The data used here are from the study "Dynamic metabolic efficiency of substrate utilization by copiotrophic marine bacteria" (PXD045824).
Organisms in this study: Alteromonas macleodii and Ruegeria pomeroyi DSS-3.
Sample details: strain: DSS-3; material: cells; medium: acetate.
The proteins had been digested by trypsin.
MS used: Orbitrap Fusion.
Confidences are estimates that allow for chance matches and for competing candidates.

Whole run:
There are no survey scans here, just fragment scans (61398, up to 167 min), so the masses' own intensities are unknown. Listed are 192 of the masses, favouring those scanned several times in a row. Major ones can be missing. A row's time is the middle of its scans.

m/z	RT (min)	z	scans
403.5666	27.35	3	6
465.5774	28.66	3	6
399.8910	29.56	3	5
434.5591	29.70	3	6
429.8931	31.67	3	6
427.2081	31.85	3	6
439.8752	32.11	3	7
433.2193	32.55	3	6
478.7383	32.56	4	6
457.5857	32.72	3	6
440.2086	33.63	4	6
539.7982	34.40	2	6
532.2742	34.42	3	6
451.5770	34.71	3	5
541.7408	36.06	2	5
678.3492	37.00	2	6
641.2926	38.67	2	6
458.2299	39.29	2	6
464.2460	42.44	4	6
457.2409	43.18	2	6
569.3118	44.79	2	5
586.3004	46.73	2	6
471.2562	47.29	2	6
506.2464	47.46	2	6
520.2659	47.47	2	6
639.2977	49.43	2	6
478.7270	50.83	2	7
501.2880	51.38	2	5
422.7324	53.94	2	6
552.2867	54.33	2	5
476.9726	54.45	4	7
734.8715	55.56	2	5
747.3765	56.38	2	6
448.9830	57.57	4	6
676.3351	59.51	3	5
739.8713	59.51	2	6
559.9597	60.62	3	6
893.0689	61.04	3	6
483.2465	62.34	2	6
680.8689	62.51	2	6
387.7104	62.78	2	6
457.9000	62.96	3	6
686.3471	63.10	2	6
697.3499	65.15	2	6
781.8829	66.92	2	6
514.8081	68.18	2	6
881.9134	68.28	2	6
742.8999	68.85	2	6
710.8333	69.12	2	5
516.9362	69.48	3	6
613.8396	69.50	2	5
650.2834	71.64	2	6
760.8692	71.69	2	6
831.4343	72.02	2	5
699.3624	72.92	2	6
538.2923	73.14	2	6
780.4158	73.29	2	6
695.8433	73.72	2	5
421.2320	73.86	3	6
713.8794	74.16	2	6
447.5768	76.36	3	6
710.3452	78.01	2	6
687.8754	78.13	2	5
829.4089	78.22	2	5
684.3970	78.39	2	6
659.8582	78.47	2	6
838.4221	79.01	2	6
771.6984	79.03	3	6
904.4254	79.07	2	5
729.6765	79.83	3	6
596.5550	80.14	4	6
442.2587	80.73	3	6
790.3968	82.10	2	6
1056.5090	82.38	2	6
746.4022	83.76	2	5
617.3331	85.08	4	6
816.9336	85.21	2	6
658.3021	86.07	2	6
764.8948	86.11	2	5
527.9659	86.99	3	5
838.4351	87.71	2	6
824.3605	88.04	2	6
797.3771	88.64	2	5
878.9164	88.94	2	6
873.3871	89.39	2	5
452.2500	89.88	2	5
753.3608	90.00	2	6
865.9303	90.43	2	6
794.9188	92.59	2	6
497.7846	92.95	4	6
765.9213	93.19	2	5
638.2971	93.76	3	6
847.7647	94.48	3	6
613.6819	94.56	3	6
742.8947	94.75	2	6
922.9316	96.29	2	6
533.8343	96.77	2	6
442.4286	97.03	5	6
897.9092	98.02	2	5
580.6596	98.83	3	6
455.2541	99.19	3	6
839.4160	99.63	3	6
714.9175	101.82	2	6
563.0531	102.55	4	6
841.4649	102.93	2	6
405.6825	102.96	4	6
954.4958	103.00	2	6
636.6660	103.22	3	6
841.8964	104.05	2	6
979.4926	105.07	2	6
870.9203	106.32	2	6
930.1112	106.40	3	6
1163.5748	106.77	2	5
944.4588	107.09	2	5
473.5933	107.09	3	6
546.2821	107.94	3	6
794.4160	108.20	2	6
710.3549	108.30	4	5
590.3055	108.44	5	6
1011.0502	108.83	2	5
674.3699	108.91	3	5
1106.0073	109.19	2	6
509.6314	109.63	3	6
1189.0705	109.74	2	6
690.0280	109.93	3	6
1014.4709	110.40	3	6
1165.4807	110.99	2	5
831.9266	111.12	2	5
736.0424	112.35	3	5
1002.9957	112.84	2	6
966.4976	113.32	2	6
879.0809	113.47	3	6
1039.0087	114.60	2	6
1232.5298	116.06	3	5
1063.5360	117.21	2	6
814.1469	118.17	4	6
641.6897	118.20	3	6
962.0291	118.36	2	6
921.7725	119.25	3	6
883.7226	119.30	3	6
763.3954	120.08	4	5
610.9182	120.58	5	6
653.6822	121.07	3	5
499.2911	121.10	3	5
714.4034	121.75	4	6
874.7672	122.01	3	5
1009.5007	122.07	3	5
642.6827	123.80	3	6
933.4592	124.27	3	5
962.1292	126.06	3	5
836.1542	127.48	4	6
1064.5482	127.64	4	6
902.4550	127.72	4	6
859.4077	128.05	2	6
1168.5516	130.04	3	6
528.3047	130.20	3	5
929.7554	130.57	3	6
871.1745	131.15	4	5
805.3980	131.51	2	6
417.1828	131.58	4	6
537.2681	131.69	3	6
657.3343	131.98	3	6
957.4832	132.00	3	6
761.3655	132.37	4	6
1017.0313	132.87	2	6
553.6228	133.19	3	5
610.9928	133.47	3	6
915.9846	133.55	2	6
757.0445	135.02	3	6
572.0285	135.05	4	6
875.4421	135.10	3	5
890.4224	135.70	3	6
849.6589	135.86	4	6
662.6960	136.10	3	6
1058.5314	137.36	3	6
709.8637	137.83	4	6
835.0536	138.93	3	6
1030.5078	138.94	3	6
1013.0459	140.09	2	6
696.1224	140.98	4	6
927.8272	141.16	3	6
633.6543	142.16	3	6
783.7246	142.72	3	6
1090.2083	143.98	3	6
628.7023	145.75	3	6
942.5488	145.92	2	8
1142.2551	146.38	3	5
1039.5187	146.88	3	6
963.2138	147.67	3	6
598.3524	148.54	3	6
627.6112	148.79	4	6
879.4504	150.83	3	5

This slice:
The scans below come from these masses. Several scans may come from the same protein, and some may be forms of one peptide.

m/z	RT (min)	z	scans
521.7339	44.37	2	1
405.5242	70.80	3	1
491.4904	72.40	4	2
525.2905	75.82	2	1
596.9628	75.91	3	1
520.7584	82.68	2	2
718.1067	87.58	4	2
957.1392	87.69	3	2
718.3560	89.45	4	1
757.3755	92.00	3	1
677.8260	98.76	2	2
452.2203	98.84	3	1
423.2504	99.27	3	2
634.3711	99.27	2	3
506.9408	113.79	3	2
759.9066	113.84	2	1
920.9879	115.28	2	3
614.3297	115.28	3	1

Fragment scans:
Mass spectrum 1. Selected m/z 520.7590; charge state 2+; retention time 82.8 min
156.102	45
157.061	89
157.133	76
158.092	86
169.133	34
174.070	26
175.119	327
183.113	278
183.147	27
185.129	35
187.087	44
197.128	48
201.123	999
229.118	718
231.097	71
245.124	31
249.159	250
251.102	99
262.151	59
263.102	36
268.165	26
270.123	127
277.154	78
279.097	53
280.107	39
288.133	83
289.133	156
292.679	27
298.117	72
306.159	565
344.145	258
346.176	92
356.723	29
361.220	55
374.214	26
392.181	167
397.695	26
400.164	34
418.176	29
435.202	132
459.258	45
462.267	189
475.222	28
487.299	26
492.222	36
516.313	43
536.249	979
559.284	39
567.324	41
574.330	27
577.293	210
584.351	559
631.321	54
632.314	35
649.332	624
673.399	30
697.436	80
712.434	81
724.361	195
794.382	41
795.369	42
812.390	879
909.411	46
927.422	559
Peak assignments:
mz,ion
175.119,y1
306.159,y2
435.202,y3
536.249,y4
649.332,y5
812.390,y6
927.422,y7
229.118,b2
392.181,b3
158.092,y1-NH3
289.133,y2-NH3
418.176,y3-NH3
631.321,y5-H2O
794.382,y6-H2O
795.369,y6-NH3
397.695,y6-H2O 2+
909.411,y7-H2O
201.123,a2
231.097,internal-TE
249.159,internal-YL-CO
251.102,internal-DY-CO
277.154,internal-YL
279.097,internal-DY
475.222,internal-LTEM
What it could be: {"LDYLTEMR": "99%"}
Protein: Exodeoxyribonuclease III, putative (SPO3425, Q5LMY7)
Looks chimeric with: DIDIPLAQR (2+, m/z 520.79): b3 344.145, y3 374.214, y4 487.299, y5 584.351, y6 697.436

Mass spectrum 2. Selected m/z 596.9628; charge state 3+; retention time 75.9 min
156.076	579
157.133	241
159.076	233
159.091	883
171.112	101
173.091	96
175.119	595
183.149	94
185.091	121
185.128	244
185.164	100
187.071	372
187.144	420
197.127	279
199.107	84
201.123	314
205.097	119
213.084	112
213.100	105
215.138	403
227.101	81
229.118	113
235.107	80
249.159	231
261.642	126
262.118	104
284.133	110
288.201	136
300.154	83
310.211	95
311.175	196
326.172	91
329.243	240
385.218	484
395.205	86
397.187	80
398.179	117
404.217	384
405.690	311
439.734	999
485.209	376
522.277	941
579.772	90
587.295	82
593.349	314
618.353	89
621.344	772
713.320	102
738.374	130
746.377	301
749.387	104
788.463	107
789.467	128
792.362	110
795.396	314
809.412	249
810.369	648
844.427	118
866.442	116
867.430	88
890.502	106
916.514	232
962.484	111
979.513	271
Peak assignments:
mz,ion
156.076,y1
213.100,y2
284.133,y3
398.179,y4
485.209,y5
713.320,y7
810.369,y8
405.690,y8 2+
385.218,b3
522.277,b4
261.642,b4 2+
621.344,b5
311.175,b5 2+
404.217,b6 2+
439.734,b7 2+
979.513,b8
792.362,y8-H2O
395.205,b6-H2O 2+
962.484,b8-NH3
587.295,b10-H2O 2+
593.349,a5
171.112,internal-TP-CO
173.091,internal-AT
199.107,internal-TP
201.123,internal-IS
229.118,internal-LD
326.172,internal-PDI
159.091,imm(W)
What it could be: {"RLDHVWATPDISNAGH": "99%"}
Protein: Exodeoxyribonuclease III, putative (SPO3425, Q5LMY7)

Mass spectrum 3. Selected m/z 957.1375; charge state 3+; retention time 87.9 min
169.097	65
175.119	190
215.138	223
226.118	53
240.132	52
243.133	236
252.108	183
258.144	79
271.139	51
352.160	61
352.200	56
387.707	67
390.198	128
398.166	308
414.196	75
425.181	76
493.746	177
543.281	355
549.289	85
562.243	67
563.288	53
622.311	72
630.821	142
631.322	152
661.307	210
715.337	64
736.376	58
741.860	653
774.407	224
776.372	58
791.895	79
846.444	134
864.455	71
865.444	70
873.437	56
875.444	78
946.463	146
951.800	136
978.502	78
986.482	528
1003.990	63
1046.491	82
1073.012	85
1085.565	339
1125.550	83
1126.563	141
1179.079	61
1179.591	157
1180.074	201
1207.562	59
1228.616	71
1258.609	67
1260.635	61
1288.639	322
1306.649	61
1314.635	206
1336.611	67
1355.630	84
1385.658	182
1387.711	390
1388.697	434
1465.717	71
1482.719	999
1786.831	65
Peak assignments:
mz,ion
390.198,y3
774.407,y6
387.707,y6 2+
986.482,y8
493.746,y8 2+
1085.565,y9
543.281,y9 2+
1314.635,y12
1385.658,y13
1482.719,y14
741.860,y14 2+
946.463,y17 2+
1179.079,y21 2+
1228.616,y22 2+
243.133,b2
414.196,b4
864.455,b8
978.502,b9
1125.550,b10
563.288,b10 2+
1288.639,b11
1387.711,b12
1126.563,b21 2+
258.144,y2-H2O
1465.717,y14-NH3
846.444,b8-H2O
215.138,a2
1260.635,a11
169.097,internal-PA
226.118,internal-PAG
252.108,internal-HN
271.139,internal-NGV
352.200,internal-TIH
398.166,internal-PAGGD
425.181,internal-NFY
562.243,internal-HNFY
1179.591,y21 2+ iso1
What it could be: {"LENGVTIHNFYVPAGGDVPDREVNEK": "99%"}
Protein: Exodeoxyribonuclease III, putative (SPO3425, Q5LMY7)

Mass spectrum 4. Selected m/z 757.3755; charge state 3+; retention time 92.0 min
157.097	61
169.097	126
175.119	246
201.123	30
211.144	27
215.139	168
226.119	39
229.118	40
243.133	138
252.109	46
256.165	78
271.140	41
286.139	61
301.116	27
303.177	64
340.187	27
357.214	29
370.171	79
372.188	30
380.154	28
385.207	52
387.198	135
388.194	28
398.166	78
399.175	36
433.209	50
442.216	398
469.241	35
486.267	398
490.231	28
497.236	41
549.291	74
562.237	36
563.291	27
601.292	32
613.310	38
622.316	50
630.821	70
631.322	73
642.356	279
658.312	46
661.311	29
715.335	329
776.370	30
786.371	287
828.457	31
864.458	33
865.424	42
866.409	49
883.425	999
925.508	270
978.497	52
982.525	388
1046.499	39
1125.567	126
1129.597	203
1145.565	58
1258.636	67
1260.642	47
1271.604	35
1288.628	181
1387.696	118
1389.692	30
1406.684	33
Relative to scan 3, this peptide measures about 599.29 Da lighter. The peaks in common include that scan's b2, b8, b9, b10, b10 2+, b11 and b12. Moved by the same mass: scan 3's y6 to 175.119 (y1 here), y8 to 387.198 (y3 here), y9 to 486.267 (y4 here), y12 to 715.335 (y7 here), y13 to 786.371 (y8 here).
Peak assignments:
mz,ion
175.119,y1
387.198,y3
486.267,y4
601.292,y5
658.312,y6
715.335,y7
786.371,y8
883.425,y9
442.216,y9 2+
1145.565,y11
243.133,b2
864.458,b8
978.497,b9
1125.567,b10
563.291,b10 2+
1288.628,b11
1387.696,b12
370.171,y3-NH3
469.241,y4-NH3
433.209,y9-H2O 2+
1271.604,b11-NH3
215.139,a2
1260.642,a11
157.097,internal-GV
169.097,internal-PA
201.123,internal-VT
226.119,internal-PAG
252.109,internal-HN
271.140,internal-NGV
301.116,internal-ENG
372.188,internal-NGVT
398.166,internal-PAGGD
399.175,internal-HNF
497.236,internal-PAGGDV
562.237,internal-HNFY
What it could be: {"LENGVTIHNFYVPAGGDVPDR": "99%"}
Protein: Exodeoxyribonuclease III, putative (SPO3425, Q5LMY7)

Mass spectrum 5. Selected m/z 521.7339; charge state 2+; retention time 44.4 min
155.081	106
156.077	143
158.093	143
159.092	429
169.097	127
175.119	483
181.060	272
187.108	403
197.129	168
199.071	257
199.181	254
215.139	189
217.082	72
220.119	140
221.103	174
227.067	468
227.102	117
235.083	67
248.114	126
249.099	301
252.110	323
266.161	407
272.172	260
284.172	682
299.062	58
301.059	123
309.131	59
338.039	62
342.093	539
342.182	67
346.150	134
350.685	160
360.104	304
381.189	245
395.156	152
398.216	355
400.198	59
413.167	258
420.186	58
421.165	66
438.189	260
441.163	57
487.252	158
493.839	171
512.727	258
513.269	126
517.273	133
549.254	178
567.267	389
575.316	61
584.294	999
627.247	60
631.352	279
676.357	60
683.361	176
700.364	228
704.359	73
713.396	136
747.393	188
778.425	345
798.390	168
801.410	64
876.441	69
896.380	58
Peak assignments:
mz,ion
284.172,y2
398.216,y3
584.294,y4
683.361,y5
342.182,y5 2+
798.390,y6
360.104,b3
266.161,y2-H2O
381.189,y3-NH3
567.267,y4-NH3
227.067,b2-H2O
342.093,b3-H2O
441.163,b4-H2O
627.247,b5-H2O
217.082,a2
512.727,p-H2O 2+
400.198,internal-VWN
438.189,internal-WNH
159.092,imm(W)
What it could be: {"EDDVWNHK": "99%"}
Protein: Exodeoxyribonuclease III, putative (SPO3425, Q5LMY7)

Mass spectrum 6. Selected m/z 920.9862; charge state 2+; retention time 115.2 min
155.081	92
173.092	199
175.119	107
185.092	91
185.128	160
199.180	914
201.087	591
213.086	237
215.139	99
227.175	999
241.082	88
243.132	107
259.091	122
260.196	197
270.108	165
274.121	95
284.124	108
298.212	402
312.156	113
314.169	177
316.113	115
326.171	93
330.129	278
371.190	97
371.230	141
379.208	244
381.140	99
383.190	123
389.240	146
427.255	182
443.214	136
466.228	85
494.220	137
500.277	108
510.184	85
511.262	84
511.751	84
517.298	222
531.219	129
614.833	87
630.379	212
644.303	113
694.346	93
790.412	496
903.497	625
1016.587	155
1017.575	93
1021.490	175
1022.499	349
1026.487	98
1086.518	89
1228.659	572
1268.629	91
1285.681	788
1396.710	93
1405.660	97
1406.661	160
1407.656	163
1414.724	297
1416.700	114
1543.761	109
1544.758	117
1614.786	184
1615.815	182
Peak assignments:
mz,ion
260.196,y2
389.240,y3
517.298,y4
630.379,y5
790.412,y6
903.497,y7
1016.587,y8
1228.659,y10
614.833,y10 2+
1285.681,y11
1414.724,y12
1543.761,y13
227.175,b2
298.212,b3
427.255,b4
371.230,y3-H2O
1396.710,y12-H2O
199.180,a2
155.081,internal-GP
173.092,internal-AE-CO
185.092,internal-PD-CO
185.128,internal-LA
201.087,internal-AE
213.086,internal-PD
215.139,internal-EI-CO
241.082,internal-EE-H2O
243.132,internal-EI
259.091,internal-EE
270.108,internal-GPD
274.121,internal-LC(cam)
284.124,internal-EGP
314.169,internal-LAE
316.113,internal-EEG
326.171,internal-PDI
330.129,internal-AEE
371.190,internal-LQE
383.190,internal-GPDI
443.214,internal-LAEE
531.219,internal-C(cam)LQE
1544.758,y13 iso1
What it could be: {"LLAEEGPDILC(cam)LQEIK": "99%"}
Protein: Exodeoxyribonuclease III, putative (SPO3425, Q5LMY7)

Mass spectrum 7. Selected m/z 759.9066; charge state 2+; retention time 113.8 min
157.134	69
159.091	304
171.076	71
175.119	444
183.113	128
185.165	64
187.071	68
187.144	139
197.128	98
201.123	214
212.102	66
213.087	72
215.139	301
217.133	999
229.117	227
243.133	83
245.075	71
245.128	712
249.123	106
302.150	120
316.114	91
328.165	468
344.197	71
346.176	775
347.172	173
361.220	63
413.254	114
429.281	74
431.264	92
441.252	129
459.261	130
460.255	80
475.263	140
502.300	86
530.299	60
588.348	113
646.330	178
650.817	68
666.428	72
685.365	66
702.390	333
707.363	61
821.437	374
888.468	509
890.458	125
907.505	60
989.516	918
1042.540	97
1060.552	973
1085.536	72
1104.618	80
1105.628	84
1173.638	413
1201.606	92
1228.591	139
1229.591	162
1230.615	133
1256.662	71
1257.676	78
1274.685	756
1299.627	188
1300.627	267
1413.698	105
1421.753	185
Peak assignments:
mz,ion
175.119,y1
361.220,y3
475.263,y4
588.348,y5
702.390,y6
888.468,y7
989.516,y8
1060.552,y9
1173.638,y10
1274.685,y11
1421.753,y12
245.128,b2
346.176,b3
459.261,b4
530.299,b5
685.365,y6-NH3
1042.540,y9-H2O
328.165,b3-H2O
441.252,b4-H2O
1228.591,b11-NH3
217.133,a2
431.264,a4
502.300,a5
187.144,internal-TL-CO
197.128,internal-TL-H2O
215.139,internal-TL
249.123,internal-FT
159.091,imm(W)
1229.591,b11-NH3 iso1
What it could be: {"PFTLATWNINSVR": "99%"}
Protein: Exodeoxyribonuclease III, putative (SPO3425, Q5LMY7)
Looks chimeric with: LDSTSGNWLAGSGHMIWIGDR (3+, m/z 758.36): b2 229.117, y4 460.255, y5 646.330, y7 890.458, y12 1299.627

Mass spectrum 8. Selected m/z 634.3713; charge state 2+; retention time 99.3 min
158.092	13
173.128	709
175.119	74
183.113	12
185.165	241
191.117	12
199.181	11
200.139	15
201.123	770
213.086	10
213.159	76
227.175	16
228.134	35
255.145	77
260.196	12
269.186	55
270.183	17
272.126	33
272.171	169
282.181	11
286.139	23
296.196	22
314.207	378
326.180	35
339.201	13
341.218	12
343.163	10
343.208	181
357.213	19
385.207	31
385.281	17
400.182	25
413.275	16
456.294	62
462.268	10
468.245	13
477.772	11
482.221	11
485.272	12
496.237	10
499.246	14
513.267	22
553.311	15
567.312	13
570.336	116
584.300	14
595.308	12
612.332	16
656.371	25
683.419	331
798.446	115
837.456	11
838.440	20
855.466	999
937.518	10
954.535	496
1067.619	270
Peak assignments:
mz,ion
175.119,y1
272.171,y2
343.208,y3
456.294,y4
570.336,y5
683.419,y6
798.446,y7
855.466,y8
954.535,y9
477.772,y9 2+
1067.619,y10
201.123,b2
314.207,b3
413.275,b4
158.092,y1-NH3
255.145,y2-NH3
326.180,y3-NH3
553.311,y5-NH3
837.456,y8-H2O
838.440,y8-NH3
937.518,y9-NH3
183.113,b2-H2O
296.196,b3-H2O
567.312,b6-H2O
173.128,a2
385.281,a4
185.165,internal-LV-CO
199.181,internal-IL-CO
200.139,internal-LN-CO
213.159,internal-LV
227.175,internal-IL
228.134,internal-LN
270.183,internal-LVG
272.126,internal-VGD
282.181,internal-IAP
286.139,internal-GDL
341.218,internal-LNI
343.163,internal-DLN
385.207,internal-LVGD
400.182,internal-GDLN
What it could be: {"SILVGDLNIAPR": "99%"}
Protein: Exodeoxyribonuclease III, putative (SPO3425, Q5LMY7)

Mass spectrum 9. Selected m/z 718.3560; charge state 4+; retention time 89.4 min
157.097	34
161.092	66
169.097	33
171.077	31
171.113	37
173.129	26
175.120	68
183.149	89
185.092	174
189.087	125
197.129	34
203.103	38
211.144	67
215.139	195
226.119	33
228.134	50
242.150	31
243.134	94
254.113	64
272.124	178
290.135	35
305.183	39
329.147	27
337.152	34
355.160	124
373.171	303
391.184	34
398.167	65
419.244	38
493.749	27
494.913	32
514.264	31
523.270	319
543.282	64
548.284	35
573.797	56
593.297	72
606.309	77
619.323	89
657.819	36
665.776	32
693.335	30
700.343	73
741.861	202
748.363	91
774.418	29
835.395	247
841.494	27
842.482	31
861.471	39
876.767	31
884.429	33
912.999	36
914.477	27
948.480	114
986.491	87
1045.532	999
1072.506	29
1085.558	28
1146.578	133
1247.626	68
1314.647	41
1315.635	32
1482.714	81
Peak assignments:
mz,ion
774.418,y6
986.491,y8
493.749,y8 2+
1085.558,y9
543.282,y9 2+
1314.647,y12
657.819,y12 2+
693.335,y13 2+
1482.714,y14
741.861,y14 2+
494.913,y14 3+
1072.506,y19 2+
876.767,y24 3+
243.134,b2
373.171,y3-NH3
884.429,b17-H2O 2+
215.139,a2
226.119,internal-PAG
272.124,internal-GDV
329.147,internal-GGDV
398.167,internal-PAGGD
What it could be: {"LENGVTIHN(deam)FYVPAGGDVPDREVNEK": "45%", "LEN(deam)GVTIHNFYVPAGGDVPDREVNEK": "25%", "LENGVTIHNFYVPAGGDVPDREVNEK via the M+1 peak": "15%"}
Protein: Exodeoxyribonuclease III, putative (SPO3425, Q5LMY7)

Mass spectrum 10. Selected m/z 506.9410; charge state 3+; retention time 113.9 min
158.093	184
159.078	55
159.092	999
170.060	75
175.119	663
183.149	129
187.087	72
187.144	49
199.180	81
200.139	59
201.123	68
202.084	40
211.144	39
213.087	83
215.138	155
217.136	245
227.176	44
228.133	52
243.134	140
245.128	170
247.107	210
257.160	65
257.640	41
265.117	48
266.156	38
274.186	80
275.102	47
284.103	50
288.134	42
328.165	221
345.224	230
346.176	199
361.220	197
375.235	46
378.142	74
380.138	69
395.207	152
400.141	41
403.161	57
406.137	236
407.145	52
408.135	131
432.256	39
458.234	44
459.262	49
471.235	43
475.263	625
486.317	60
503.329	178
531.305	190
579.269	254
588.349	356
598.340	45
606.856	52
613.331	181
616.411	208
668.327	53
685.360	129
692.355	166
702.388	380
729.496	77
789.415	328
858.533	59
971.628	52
The same neutral mass as scan 7, at another charge and at about the same time. Recurring here: scan 7's b2, b3, b4, y1, y3, y4, y5 and y6.
Peak assignments:
mz,ion
175.119,y1
274.186,y2
361.220,y3
475.263,y4
588.349,y5
702.388,y6
245.128,b2
346.176,b3
459.262,b4
158.093,y1-NH3
257.160,y2-NH3
458.234,y4-NH3
685.360,y6-NH3
328.165,b3-H2O
613.331,b6-H2O
217.136,a2
187.144,internal-TL-CO
200.139,internal-NI-CO
202.084,internal-NS
215.138,internal-TL
228.133,internal-NI
288.134,internal-TW
159.092,imm(W)
What it could be: {"PFTLATWNINSVR": "99%"}
Protein: Exodeoxyribonuclease III, putative (SPO3425, Q5LMY7)

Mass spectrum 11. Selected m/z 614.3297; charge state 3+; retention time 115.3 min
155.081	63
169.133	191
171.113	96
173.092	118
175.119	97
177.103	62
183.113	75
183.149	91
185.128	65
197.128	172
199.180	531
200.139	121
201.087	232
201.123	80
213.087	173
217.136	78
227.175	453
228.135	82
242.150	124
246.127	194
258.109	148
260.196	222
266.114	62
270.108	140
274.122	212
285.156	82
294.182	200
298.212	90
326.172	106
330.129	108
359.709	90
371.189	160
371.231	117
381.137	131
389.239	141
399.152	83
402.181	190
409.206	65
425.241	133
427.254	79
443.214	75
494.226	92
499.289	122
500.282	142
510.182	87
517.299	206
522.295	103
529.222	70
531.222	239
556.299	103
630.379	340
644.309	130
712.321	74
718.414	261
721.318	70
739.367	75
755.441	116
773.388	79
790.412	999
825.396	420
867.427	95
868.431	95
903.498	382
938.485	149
The same neutral mass as scan 6, at another charge and at about the same time. Recurring here: that scan's b3, b4, y2, y3, y4, y5, y6 and y7.
Peak assignments:
mz,ion
260.196,y2
389.239,y3
517.299,y4
630.379,y5
790.412,y6
903.498,y7
227.175,b2
298.212,b3
427.254,b4
556.299,b5
825.396,b8
938.485,b9
371.231,y3-H2O
499.289,y4-H2O
773.388,y6-NH3
500.282,y8-NH3 2+
199.180,a2
155.081,internal-GP
173.092,internal-AE-CO
185.128,internal-LA
201.087,internal-AE
213.087,internal-PD
242.150,internal-LQ
246.127,internal-LC(cam)-CO
258.109,internal-QE
270.108,internal-GPD
274.122,internal-LC(cam)
326.172,internal-PDI
330.129,internal-AEE
399.152,internal-EGPD
402.181,internal-C(cam)LQ
443.214,internal-LAEE
531.222,internal-C(cam)LQE
What it could be: {"LLAEEGPDILC(cam)LQEIK": "99%"}
Protein: Exodeoxyribonuclease III, putative (SPO3425, Q5LMY7)

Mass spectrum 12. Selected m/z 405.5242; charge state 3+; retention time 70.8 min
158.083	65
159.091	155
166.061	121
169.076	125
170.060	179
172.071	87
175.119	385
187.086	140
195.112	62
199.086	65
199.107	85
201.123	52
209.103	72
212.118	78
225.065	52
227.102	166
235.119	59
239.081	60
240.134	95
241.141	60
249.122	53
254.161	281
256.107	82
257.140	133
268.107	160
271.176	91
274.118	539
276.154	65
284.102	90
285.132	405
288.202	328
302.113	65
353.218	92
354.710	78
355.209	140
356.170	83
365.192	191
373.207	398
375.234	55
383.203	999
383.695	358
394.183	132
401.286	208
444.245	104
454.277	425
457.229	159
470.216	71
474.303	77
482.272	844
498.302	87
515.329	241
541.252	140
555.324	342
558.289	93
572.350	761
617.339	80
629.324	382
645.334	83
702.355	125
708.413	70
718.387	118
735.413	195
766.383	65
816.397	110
Peak assignments:
mz,ion
276.154,y2
373.207,y3
444.245,y4
558.289,y5
629.324,y6
766.383,y7
383.695,y7 2+
457.229,y8 2+
302.113,b2
284.102,b2-H2O
274.118,a2
356.170,internal-FHA
394.183,internal-HANA
470.216,internal-FHAN
159.091,imm(W)
What it could be: {"DWFHANAPEK": "99%"}
Protein: Exodeoxyribonuclease III, putative (SPO3425, Q5LMY7)
Looks chimeric with: RPEVYGNLLR (3+, m/z 406.23): y1 175.119, b2 254.161, y2 288.202, b3 383.203, y3 401.286, b4 482.272, y4 515.329, y5 572.350, b5 645.334, b6 702.355, y6 735.413, b7 816.397

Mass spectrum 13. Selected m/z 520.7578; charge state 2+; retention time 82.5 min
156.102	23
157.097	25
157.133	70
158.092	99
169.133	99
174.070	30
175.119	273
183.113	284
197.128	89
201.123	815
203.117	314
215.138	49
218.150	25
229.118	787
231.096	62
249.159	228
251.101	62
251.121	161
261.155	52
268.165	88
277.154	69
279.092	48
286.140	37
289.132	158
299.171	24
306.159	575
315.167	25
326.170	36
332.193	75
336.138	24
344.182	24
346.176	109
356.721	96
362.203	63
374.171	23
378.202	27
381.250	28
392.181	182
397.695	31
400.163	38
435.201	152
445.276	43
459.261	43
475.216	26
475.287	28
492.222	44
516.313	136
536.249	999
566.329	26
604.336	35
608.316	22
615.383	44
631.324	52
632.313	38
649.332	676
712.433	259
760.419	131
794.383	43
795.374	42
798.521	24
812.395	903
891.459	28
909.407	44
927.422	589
The same precursor as scan 1 and at about the same time. The peaks in common include scan 1's b3, y1, y2, y3, y4, y5, y6 and y7.
Peak assignments:
mz,ion
175.119,y1
306.159,y2
435.201,y3
536.249,y4
649.332,y5
812.395,y6
927.422,y7
229.118,b2
392.181,b3
158.092,y1-NH3
289.132,y2-NH3
631.324,y5-H2O
794.383,y6-H2O
795.374,y6-NH3
397.695,y6-H2O 2+
909.407,y7-H2O
374.171,b3-H2O
201.123,a2
197.128,internal-LT-H2O
215.138,internal-LT
231.096,internal-TE
249.159,internal-YL-CO
277.154,internal-YL
326.170,internal-LTE-H2O
344.182,internal-LTE
378.202,internal-YLT
What it could be: {"LDYLTEMR": "99%"}
Protein: Exodeoxyribonuclease III, putative (SPO3425, Q5LMY7)
Looks chimeric with: FMGVELTNK (2+, m/z 519.77): y2 261.155, b3 336.138, y3 362.203, y4 475.287, y7 760.419, y8 891.459

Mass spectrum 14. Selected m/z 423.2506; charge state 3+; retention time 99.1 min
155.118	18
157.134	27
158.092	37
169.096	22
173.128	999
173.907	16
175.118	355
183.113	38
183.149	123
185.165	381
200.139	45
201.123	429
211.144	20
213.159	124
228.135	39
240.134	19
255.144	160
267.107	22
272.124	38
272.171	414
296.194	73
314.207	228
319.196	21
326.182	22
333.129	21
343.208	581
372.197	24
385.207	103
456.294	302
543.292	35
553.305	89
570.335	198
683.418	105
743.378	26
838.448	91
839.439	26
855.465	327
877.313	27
The same neutral mass as scan 8, in a different charge state and at about the same time. The peaks in common include scan 8's b3, y1, y2, y3, y4, y5, y6 and y8.
Peak assignments:
mz,ion
175.118,y1
272.171,y2
343.208,y3
456.294,y4
570.335,y5
683.418,y6
855.465,y8
201.123,b2
314.207,b3
158.092,y1-NH3
255.144,y2-NH3
326.182,y3-NH3
553.305,y5-NH3
838.448,y8-NH3
183.113,b2-H2O
296.194,b3-H2O
173.128,a2
169.096,internal-AP
185.165,internal-LV-CO
200.139,internal-LN-CO
213.159,internal-LV
228.135,internal-LN
272.124,internal-VGD
385.207,internal-LVGD
What it could be: {"SILVGDLNIAPR": "99%"}
Protein: Exodeoxyribonuclease III, putative (SPO3425, Q5LMY7)

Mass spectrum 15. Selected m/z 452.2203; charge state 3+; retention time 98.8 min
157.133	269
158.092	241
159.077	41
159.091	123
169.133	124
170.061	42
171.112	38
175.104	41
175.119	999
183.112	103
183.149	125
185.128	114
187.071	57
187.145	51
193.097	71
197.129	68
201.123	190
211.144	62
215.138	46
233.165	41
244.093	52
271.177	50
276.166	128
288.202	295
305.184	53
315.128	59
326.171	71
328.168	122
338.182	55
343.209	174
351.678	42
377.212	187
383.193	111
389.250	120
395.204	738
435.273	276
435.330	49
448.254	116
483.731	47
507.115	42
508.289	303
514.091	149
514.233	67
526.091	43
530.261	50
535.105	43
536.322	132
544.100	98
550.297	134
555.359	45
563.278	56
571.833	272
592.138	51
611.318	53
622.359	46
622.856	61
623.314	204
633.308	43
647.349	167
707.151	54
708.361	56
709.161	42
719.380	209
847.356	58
Peak assignments:
mz,ion
175.119,y1
338.182,y2
395.204,y3
508.289,y4
623.314,y5
328.168,b3
514.233,b5
158.092,y1-NH3
326.171,internal-PVE
383.193,internal-PVEG
530.261,internal-PVEGF
What it could be: {"MPVEGFADLGYR": "99%"}
Protein: Exodeoxyribonuclease III, putative (SPO3425, Q5LMY7)

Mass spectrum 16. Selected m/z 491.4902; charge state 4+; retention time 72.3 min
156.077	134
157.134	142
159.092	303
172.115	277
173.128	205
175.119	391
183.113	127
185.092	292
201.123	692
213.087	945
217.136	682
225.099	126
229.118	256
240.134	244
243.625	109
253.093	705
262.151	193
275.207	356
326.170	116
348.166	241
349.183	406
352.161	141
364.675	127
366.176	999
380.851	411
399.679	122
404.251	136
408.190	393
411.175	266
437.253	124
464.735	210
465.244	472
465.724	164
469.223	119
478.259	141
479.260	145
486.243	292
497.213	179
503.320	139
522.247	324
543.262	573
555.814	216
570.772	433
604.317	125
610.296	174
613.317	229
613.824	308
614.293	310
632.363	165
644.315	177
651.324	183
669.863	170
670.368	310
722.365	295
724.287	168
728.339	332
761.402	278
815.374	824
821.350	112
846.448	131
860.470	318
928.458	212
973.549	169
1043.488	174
Peak assignments:
mz,ion
175.119,y1
262.151,y2
349.183,y3
486.243,y4
243.625,y4 2+
543.262,y5
614.293,y6
728.339,y7
364.675,y7 2+
815.374,y8
408.190,y8 2+
928.458,y9
464.735,y9 2+
1043.488,y10
522.247,y10 2+
570.772,y11 2+
380.851,y11 3+
229.118,b2
366.176,b3
465.244,b4
651.324,b5
326.170,b5 2+
722.365,b6
399.679,y8-NH3 2+
348.166,b3-H2O
201.123,a2
437.253,a4
185.092,internal-PD-CO
213.087,internal-PD
225.099,internal-HS
253.093,internal-DH
352.161,internal-DHV
159.092,imm(W)
What it could be: {"LDHVWATPDISNAGHSSR": "99%"}
Protein: Exodeoxyribonuclease III, putative (SPO3425, Q5LMY7)
Looks chimeric with: MIDHIVEEVEKK (3+, m/z 490.59): y2 275.207, y3 404.251, b4 497.213, y4 503.320, y5 632.363, y6 761.402, y7 860.470, y8 973.549

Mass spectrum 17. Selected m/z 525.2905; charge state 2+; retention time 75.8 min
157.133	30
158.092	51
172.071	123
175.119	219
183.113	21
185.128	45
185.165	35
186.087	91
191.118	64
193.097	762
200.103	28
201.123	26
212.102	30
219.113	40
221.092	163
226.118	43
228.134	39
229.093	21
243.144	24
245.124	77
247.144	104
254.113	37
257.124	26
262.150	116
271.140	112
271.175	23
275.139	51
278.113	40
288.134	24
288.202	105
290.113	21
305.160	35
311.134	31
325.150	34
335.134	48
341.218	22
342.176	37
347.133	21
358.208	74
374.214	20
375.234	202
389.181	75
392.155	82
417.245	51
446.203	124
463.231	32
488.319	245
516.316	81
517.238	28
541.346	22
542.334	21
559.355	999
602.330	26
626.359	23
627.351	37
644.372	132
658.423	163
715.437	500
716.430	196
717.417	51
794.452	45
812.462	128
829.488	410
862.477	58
Peak assignments:
mz,ion
175.119,y1
262.150,y2
375.234,y3
488.319,y4
559.355,y5
658.423,y6
829.488,y8
221.092,b2
335.134,b3
392.155,b4
158.092,y1-NH3
245.124,y2-NH3
358.208,y3-NH3
541.346,y5-H2O
271.175,y5-H2O 2+
812.462,y8-NH3
193.097,a2
157.133,internal-AI-CO
172.071,internal-NG
183.113,internal-LS-H2O
185.128,internal-AI
201.123,internal-LS
228.134,internal-GVA
271.140,internal-NGV
278.113,internal-YN
341.218,internal-GVAI
342.176,internal-NGVA
What it could be: {"GYNGVAILSR": "99%"}
Protein: Exodeoxyribonuclease III, putative (SPO3425, Q5LMY7)
Looks chimeric with: GGAFAQVELR (2+, m/z 524.28): b3 186.087, y2 288.202, y3 417.245, y4 516.316, y5 644.372, y7 862.477

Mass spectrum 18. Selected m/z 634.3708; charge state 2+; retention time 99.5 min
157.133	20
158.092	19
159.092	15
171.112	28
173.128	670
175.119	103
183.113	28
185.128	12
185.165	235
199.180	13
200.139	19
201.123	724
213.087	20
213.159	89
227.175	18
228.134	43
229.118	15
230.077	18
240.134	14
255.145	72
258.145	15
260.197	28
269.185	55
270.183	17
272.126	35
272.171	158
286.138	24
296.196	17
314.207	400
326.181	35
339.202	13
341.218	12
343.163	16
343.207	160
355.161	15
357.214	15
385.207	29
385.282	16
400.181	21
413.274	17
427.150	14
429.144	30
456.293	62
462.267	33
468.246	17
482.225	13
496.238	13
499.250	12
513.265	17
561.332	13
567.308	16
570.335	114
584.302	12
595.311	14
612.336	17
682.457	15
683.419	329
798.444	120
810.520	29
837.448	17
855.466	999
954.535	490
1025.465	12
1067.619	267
The same precursor as scan 8 and at about the same time. Shared peaks include scan 8's y3, y4, y5, y6, y7, y8, y9 and y10.
Peak assignments:
mz,ion
175.119,y1
272.171,y2
343.207,y3
456.293,y4
570.335,y5
683.419,y6
798.444,y7
855.466,y8
954.535,y9
1067.619,y10
201.123,b2
314.207,b3
413.274,b4
158.092,y1-NH3
255.145,y2-NH3
326.181,y3-NH3
837.448,y8-H2O
183.113,b2-H2O
296.196,b3-H2O
567.308,b6-H2O
173.128,a2
385.282,a4
157.133,internal-IA-CO
185.128,internal-IA
185.165,internal-LV-CO
199.180,internal-IL-CO
200.139,internal-LN-CO
213.159,internal-LV
227.175,internal-IL
228.134,internal-LN
229.118,internal-DL
270.183,internal-LVG
272.126,internal-VGD
286.138,internal-GDL
341.218,internal-LNI
343.163,internal-DLN
385.207,internal-LVGD
400.181,internal-GDLN
What it could be: {"SILVGDLNIAPR": "99%"}
Protein: Exodeoxyribonuclease III, putative (SPO3425, Q5LMY7)

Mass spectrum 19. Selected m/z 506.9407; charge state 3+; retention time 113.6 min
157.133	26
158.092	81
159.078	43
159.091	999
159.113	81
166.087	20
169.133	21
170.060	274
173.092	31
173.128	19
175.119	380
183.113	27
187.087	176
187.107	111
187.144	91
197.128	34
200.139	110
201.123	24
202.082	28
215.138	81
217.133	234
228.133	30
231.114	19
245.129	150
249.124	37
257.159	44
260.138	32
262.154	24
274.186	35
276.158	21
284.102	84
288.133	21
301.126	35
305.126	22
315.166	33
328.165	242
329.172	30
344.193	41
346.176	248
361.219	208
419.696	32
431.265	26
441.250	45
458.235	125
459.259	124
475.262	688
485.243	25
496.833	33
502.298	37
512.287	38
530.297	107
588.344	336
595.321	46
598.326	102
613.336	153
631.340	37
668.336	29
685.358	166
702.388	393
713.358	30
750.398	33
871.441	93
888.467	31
The same precursor as scan 10 and at about the same time. Recurring here: scan 10's b3, b4, y1, y2, y3, y4, y5 and y6.
Peak assignments:
mz,ion
175.119,y1
274.186,y2
361.219,y3
475.262,y4
588.344,y5
702.388,y6
888.467,y7
245.129,b2
346.176,b3
459.259,b4
530.297,b5
631.340,b6
158.092,y1-NH3
257.159,y2-NH3
344.193,y3-NH3
458.235,y4-NH3
685.358,y6-NH3
871.441,y7-NH3
328.165,b3-H2O
441.250,b4-H2O
512.287,b5-H2O
613.336,b6-H2O
217.133,a2
431.265,a4
502.298,a5
159.113,internal-SV-CO
173.092,internal-AT
187.107,internal-SV
187.144,internal-TL-CO
197.128,internal-TL-H2O
200.139,internal-NI-CO
202.082,internal-NS
215.138,internal-TL
228.133,internal-NI
231.114,internal-FT-H2O
249.124,internal-FT
260.138,internal-TW-CO
288.133,internal-TW
301.126,internal-WN
315.166,internal-INS
159.091,imm(W)
What it could be: {"PFTLATWNINSVR": "99%"}
Protein: Exodeoxyribonuclease III, putative (SPO3425, Q5LMY7)

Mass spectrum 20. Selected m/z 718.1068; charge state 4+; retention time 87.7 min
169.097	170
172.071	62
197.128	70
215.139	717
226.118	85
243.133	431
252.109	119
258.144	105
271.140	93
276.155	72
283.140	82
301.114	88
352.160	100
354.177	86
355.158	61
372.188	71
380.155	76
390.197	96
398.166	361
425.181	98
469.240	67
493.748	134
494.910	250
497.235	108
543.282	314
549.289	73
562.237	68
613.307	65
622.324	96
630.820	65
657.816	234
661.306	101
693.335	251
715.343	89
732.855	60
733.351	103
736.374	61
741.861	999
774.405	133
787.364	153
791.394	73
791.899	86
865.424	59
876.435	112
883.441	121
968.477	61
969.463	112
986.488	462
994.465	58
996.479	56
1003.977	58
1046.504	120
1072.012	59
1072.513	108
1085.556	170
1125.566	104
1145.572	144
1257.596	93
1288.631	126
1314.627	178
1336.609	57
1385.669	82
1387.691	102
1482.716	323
Same neutral mass as scan 3, in a different charge state and at about the same time. Shared peaks include scan 3's y8, y8 2+, y9, y9 2+, y12, y13, y14 and y14 2+.
Peak assignments:
mz,ion
276.155,y2
390.197,y3
774.405,y6
986.488,y8
493.748,y8 2+
1085.556,y9
543.282,y9 2+
1257.596,y11
1314.627,y12
657.816,y12 2+
1385.669,y13
693.335,y13 2+
1482.716,y14
741.861,y14 2+
494.910,y14 3+
791.394,y15 2+
1072.012,y19 2+
876.435,y24 3+
243.133,b2
1125.566,b10
1288.631,b11
1387.691,b12
865.424,b24 3+
258.144,y2-H2O
372.188,y3-H2O
968.477,y8-H2O
969.463,y8-NH3
732.855,y14-H2O 2+
733.351,y14-NH3 2+
215.139,a2
169.097,internal-PA
172.071,internal-NG
197.128,internal-VP
226.118,internal-PAG
252.109,internal-HN
271.140,internal-NGV
283.140,internal-PAGG
301.114,internal-ENG
398.166,internal-PAGGD
425.181,internal-NFY
497.235,internal-PAGGDV
562.237,internal-HNFY
791.899,y15 2+ iso1
1072.513,y19 2+ iso1
What it could be: {"LENGVTIHNFYVPAGGDVPDREVNEK": "99%"}
Protein: Exodeoxyribonuclease III, putative (SPO3425, Q5LMY7)

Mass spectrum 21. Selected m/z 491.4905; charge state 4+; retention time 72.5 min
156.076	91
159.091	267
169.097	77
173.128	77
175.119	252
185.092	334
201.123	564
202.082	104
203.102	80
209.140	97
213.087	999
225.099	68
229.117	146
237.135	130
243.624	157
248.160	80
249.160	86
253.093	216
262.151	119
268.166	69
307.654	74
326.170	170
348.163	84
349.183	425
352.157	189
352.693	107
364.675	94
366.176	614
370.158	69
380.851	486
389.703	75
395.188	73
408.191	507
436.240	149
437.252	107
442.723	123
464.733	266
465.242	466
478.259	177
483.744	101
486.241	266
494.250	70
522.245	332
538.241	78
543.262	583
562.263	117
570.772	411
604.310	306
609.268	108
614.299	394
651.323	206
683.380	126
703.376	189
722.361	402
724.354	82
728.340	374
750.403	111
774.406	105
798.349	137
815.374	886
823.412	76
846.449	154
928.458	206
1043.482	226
Same precursor as scan 16 and at about the same time. Shared peaks include scan 16's y8, y8 2+, y9, y9 2+, y10, y10 2+, y11 2+ and y11 3+.
Peak assignments:
mz,ion
175.119,y1
262.151,y2
349.183,y3
486.241,y4
243.624,y4 2+
543.262,y5
614.299,y6
307.654,y6 2+
728.340,y7
364.675,y7 2+
815.374,y8
408.191,y8 2+
928.458,y9
464.733,y9 2+
1043.482,y10
522.245,y10 2+
570.772,y11 2+
380.851,y11 3+
229.117,b2
366.176,b3
465.242,b4
651.323,b5
722.361,b6
823.412,b7
798.349,y8-NH3
562.263,y11-NH3 2+
348.163,b3-H2O
201.123,a2
437.252,a4
185.092,internal-PD-CO
202.082,internal-SN
209.140,internal-HV-CO
213.087,internal-PD
225.099,internal-HS
237.135,internal-HV
253.093,internal-DH
326.170,internal-PDI
494.250,internal-HVWA
538.241,internal-DHVW
159.091,imm(W)
What it could be: {"LDHVWATPDISNAGHSSR": "99%"}
Protein: Exodeoxyribonuclease III, putative (SPO3425, Q5LMY7)

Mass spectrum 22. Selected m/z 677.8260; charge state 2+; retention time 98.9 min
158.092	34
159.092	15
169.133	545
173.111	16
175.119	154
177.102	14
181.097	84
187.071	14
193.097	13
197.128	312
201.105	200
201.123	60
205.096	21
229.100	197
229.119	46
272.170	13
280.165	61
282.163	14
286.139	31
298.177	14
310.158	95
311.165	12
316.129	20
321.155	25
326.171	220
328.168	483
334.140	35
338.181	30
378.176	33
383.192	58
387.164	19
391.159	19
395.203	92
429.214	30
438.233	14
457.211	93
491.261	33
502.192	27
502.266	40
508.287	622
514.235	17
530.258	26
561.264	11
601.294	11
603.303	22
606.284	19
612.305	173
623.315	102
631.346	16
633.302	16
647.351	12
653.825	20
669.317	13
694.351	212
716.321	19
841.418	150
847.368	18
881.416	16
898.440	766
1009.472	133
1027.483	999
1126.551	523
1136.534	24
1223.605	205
The same neutral mass as scan 15, in a different charge state and at about the same time. Recurring here: that scan's b3, b5, y1, y2, y3, y4 and y5.
Peak assignments:
mz,ion
175.119,y1
338.181,y2
395.203,y3
508.287,y4
623.315,y5
694.351,y6
841.418,y7
898.440,y8
1027.483,y9
1126.551,y10
1223.605,y11
612.305,y11 2+
229.100,b2
328.168,b3
457.211,b4
514.235,b5
847.368,b8
158.092,y1-NH3
321.155,y2-NH3
378.176,y3-NH3
491.261,y4-NH3
606.284,y5-NH3
881.416,y8-NH3
1009.472,y9-H2O
603.303,y11-H2O 2+
310.158,b3-H2O
201.105,a2
429.214,a4
669.317,p-NH3 2+
169.133,internal-PV-CO
177.102,internal-GF-CO
187.071,internal-EG
197.128,internal-PV
201.123,internal-VE-CO
205.096,internal-GF
229.119,internal-VE
286.139,internal-VEG
316.129,internal-EGF-H2O
326.171,internal-PVE
334.140,internal-EGF
383.192,internal-PVEG
391.159,internal-GFAD
530.258,internal-PVEGF
601.294,internal-PVEGFA
What it could be: {"MPVEGFADLGYR": "99%"}
Protein: Exodeoxyribonuclease III, putative (SPO3425, Q5LMY7)

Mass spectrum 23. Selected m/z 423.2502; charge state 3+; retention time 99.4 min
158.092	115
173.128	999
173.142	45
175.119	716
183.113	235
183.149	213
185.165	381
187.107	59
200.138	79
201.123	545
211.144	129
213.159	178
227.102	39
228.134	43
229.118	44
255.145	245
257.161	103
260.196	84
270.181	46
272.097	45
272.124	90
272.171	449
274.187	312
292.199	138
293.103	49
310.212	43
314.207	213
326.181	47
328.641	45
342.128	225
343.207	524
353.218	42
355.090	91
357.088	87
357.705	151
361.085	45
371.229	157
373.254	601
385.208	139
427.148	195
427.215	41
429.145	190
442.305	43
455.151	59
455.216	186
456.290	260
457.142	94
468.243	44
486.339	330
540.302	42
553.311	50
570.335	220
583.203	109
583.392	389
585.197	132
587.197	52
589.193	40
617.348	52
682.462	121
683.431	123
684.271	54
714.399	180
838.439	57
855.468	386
Same neutral mass as scan 8, at another charge and at about the same time. The peaks in common include that scan's b2, b3, y1, y2, y3, y4, y5 and y8.
Peak assignments:
mz,ion
175.119,y1
272.171,y2
343.207,y3
456.290,y4
570.335,y5
855.468,y8
201.123,b2
314.207,b3
158.092,y1-NH3
255.145,y2-NH3
326.181,y3-NH3
553.311,y5-NH3
838.439,y8-NH3
183.113,b2-H2O
173.128,a2
185.165,internal-LV-CO
200.138,internal-LN-CO
213.159,internal-LV
228.134,internal-LN
229.118,internal-DL
270.181,internal-LVG
272.124,internal-VGD
385.208,internal-LVGD
What it could be: {"SILVGDLNIAPR": "99%"}
Protein: Exodeoxyribonuclease III, putative (SPO3425, Q5LMY7)

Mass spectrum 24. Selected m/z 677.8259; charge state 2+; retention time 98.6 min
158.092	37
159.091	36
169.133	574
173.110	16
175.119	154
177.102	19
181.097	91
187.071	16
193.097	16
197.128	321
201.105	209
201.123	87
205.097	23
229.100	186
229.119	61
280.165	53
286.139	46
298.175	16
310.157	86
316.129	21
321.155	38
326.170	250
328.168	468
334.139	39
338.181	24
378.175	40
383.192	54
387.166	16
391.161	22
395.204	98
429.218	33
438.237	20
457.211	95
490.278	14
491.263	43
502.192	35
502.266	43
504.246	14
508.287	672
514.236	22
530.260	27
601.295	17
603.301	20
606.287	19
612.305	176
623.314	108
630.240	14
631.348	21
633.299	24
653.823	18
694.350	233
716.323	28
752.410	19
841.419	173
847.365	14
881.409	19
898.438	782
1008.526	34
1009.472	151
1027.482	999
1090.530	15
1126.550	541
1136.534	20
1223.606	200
The same precursor as scan 22 and at about the same time. Shared peaks include scan 22's y5, y6, y7, y8, y9, y10, y11 and y11 2+.
Peak assignments:
mz,ion
175.119,y1
338.181,y2
395.204,y3
508.287,y4
623.314,y5
694.350,y6
841.419,y7
898.438,y8
1027.482,y9
1126.550,y10
1223.606,y11
612.305,y11 2+
229.100,b2
328.168,b3
457.211,b4
514.236,b5
847.365,b8
158.092,y1-NH3
321.155,y2-NH3
378.175,y3-NH3
490.278,y4-H2O
491.263,y4-NH3
606.287,y5-NH3
881.409,y8-NH3
1009.472,y9-H2O
603.301,y11-H2O 2+
310.157,b3-H2O
201.105,a2
429.218,a4
169.133,internal-PV-CO
177.102,internal-GF-CO
187.071,internal-EG
197.128,internal-PV
201.123,internal-VE-CO
205.097,internal-GF
229.119,internal-VE
286.139,internal-VEG
316.129,internal-EGF-H2O
326.170,internal-PVE
334.139,internal-EGF
383.192,internal-PVEG
391.161,internal-GFAD
530.260,internal-PVEGF
601.295,internal-PVEGFA
What it could be: {"MPVEGFADLGYR": "99%"}
Protein: Exodeoxyribonuclease III, putative (SPO3425, Q5LMY7)

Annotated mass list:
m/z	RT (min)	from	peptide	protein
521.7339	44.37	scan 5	EDDVWNHK	Exodeoxyribonuclease III, putative (Q5LMY7)
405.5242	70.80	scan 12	DWFHANAPEK	Exodeoxyribonuclease III, putative (Q5LMY7)
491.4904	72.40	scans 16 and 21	LDHVWATPDISNAGHSSR	Exodeoxyribonuclease III, putative (Q5LMY7)
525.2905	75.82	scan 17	GYNGVAILSR	Exodeoxyribonuclease III, putative (Q5LMY7)
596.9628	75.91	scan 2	RLDHVWATPDISNAGH	Exodeoxyribonuclease III, putative (Q5LMY7)
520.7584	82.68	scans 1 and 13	LDYLTEMR	Exodeoxyribonuclease III, putative (Q5LMY7)
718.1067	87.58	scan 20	LENGVTIHNFYVPAGGDVPDREVNEK	Exodeoxyribonuclease III, putative (Q5LMY7)
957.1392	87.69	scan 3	LENGVTIHNFYVPAGGDVPDREVNEK	Exodeoxyribonuclease III, putative (Q5LMY7)
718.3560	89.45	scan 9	LENGVTIHN(deam)FYVPAGGDVPDREVNEK (modification uncertain)	Exodeoxyribonuclease III, putative (Q5LMY7)
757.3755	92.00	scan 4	LENGVTIHNFYVPAGGDVPDR	Exodeoxyribonuclease III, putative (Q5LMY7)
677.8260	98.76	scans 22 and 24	MPVEGFADLGYR	Exodeoxyribonuclease III, putative (Q5LMY7)
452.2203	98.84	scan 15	MPVEGFADLGYR	Exodeoxyribonuclease III, putative (Q5LMY7)
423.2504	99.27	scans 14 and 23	SILVGDLNIAPR	Exodeoxyribonuclease III, putative (Q5LMY7)
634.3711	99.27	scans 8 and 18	SILVGDLNIAPR	Exodeoxyribonuclease III, putative (Q5LMY7)
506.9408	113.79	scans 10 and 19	PFTLATWNINSVR	Exodeoxyribonuclease III, putative (Q5LMY7)
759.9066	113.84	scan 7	PFTLATWNINSVR	Exodeoxyribonuclease III, putative (Q5LMY7)
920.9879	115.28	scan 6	LLAEEGPDILC(cam)LQEIK	Exodeoxyribonuclease III, putative (Q5LMY7)
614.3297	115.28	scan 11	LLAEEGPDILC(cam)LQEIK	Exodeoxyribonuclease III, putative (Q5LMY7)

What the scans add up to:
- Scans 1, 2, 3, 4, 5, 6, 7, 8, 9, 10, 11, 12, 13, 14, 15, 16, 17, 18, 19, 20, 21, 22, 23 and 24: 12 peptides of Exodeoxyribonuclease III, putative (SPO3425, Q5LMY7). These scans cover residues 2-14, 23-38, 44-55, 64-73, 97-122, 127-164 and 221-239 of its 262 residues.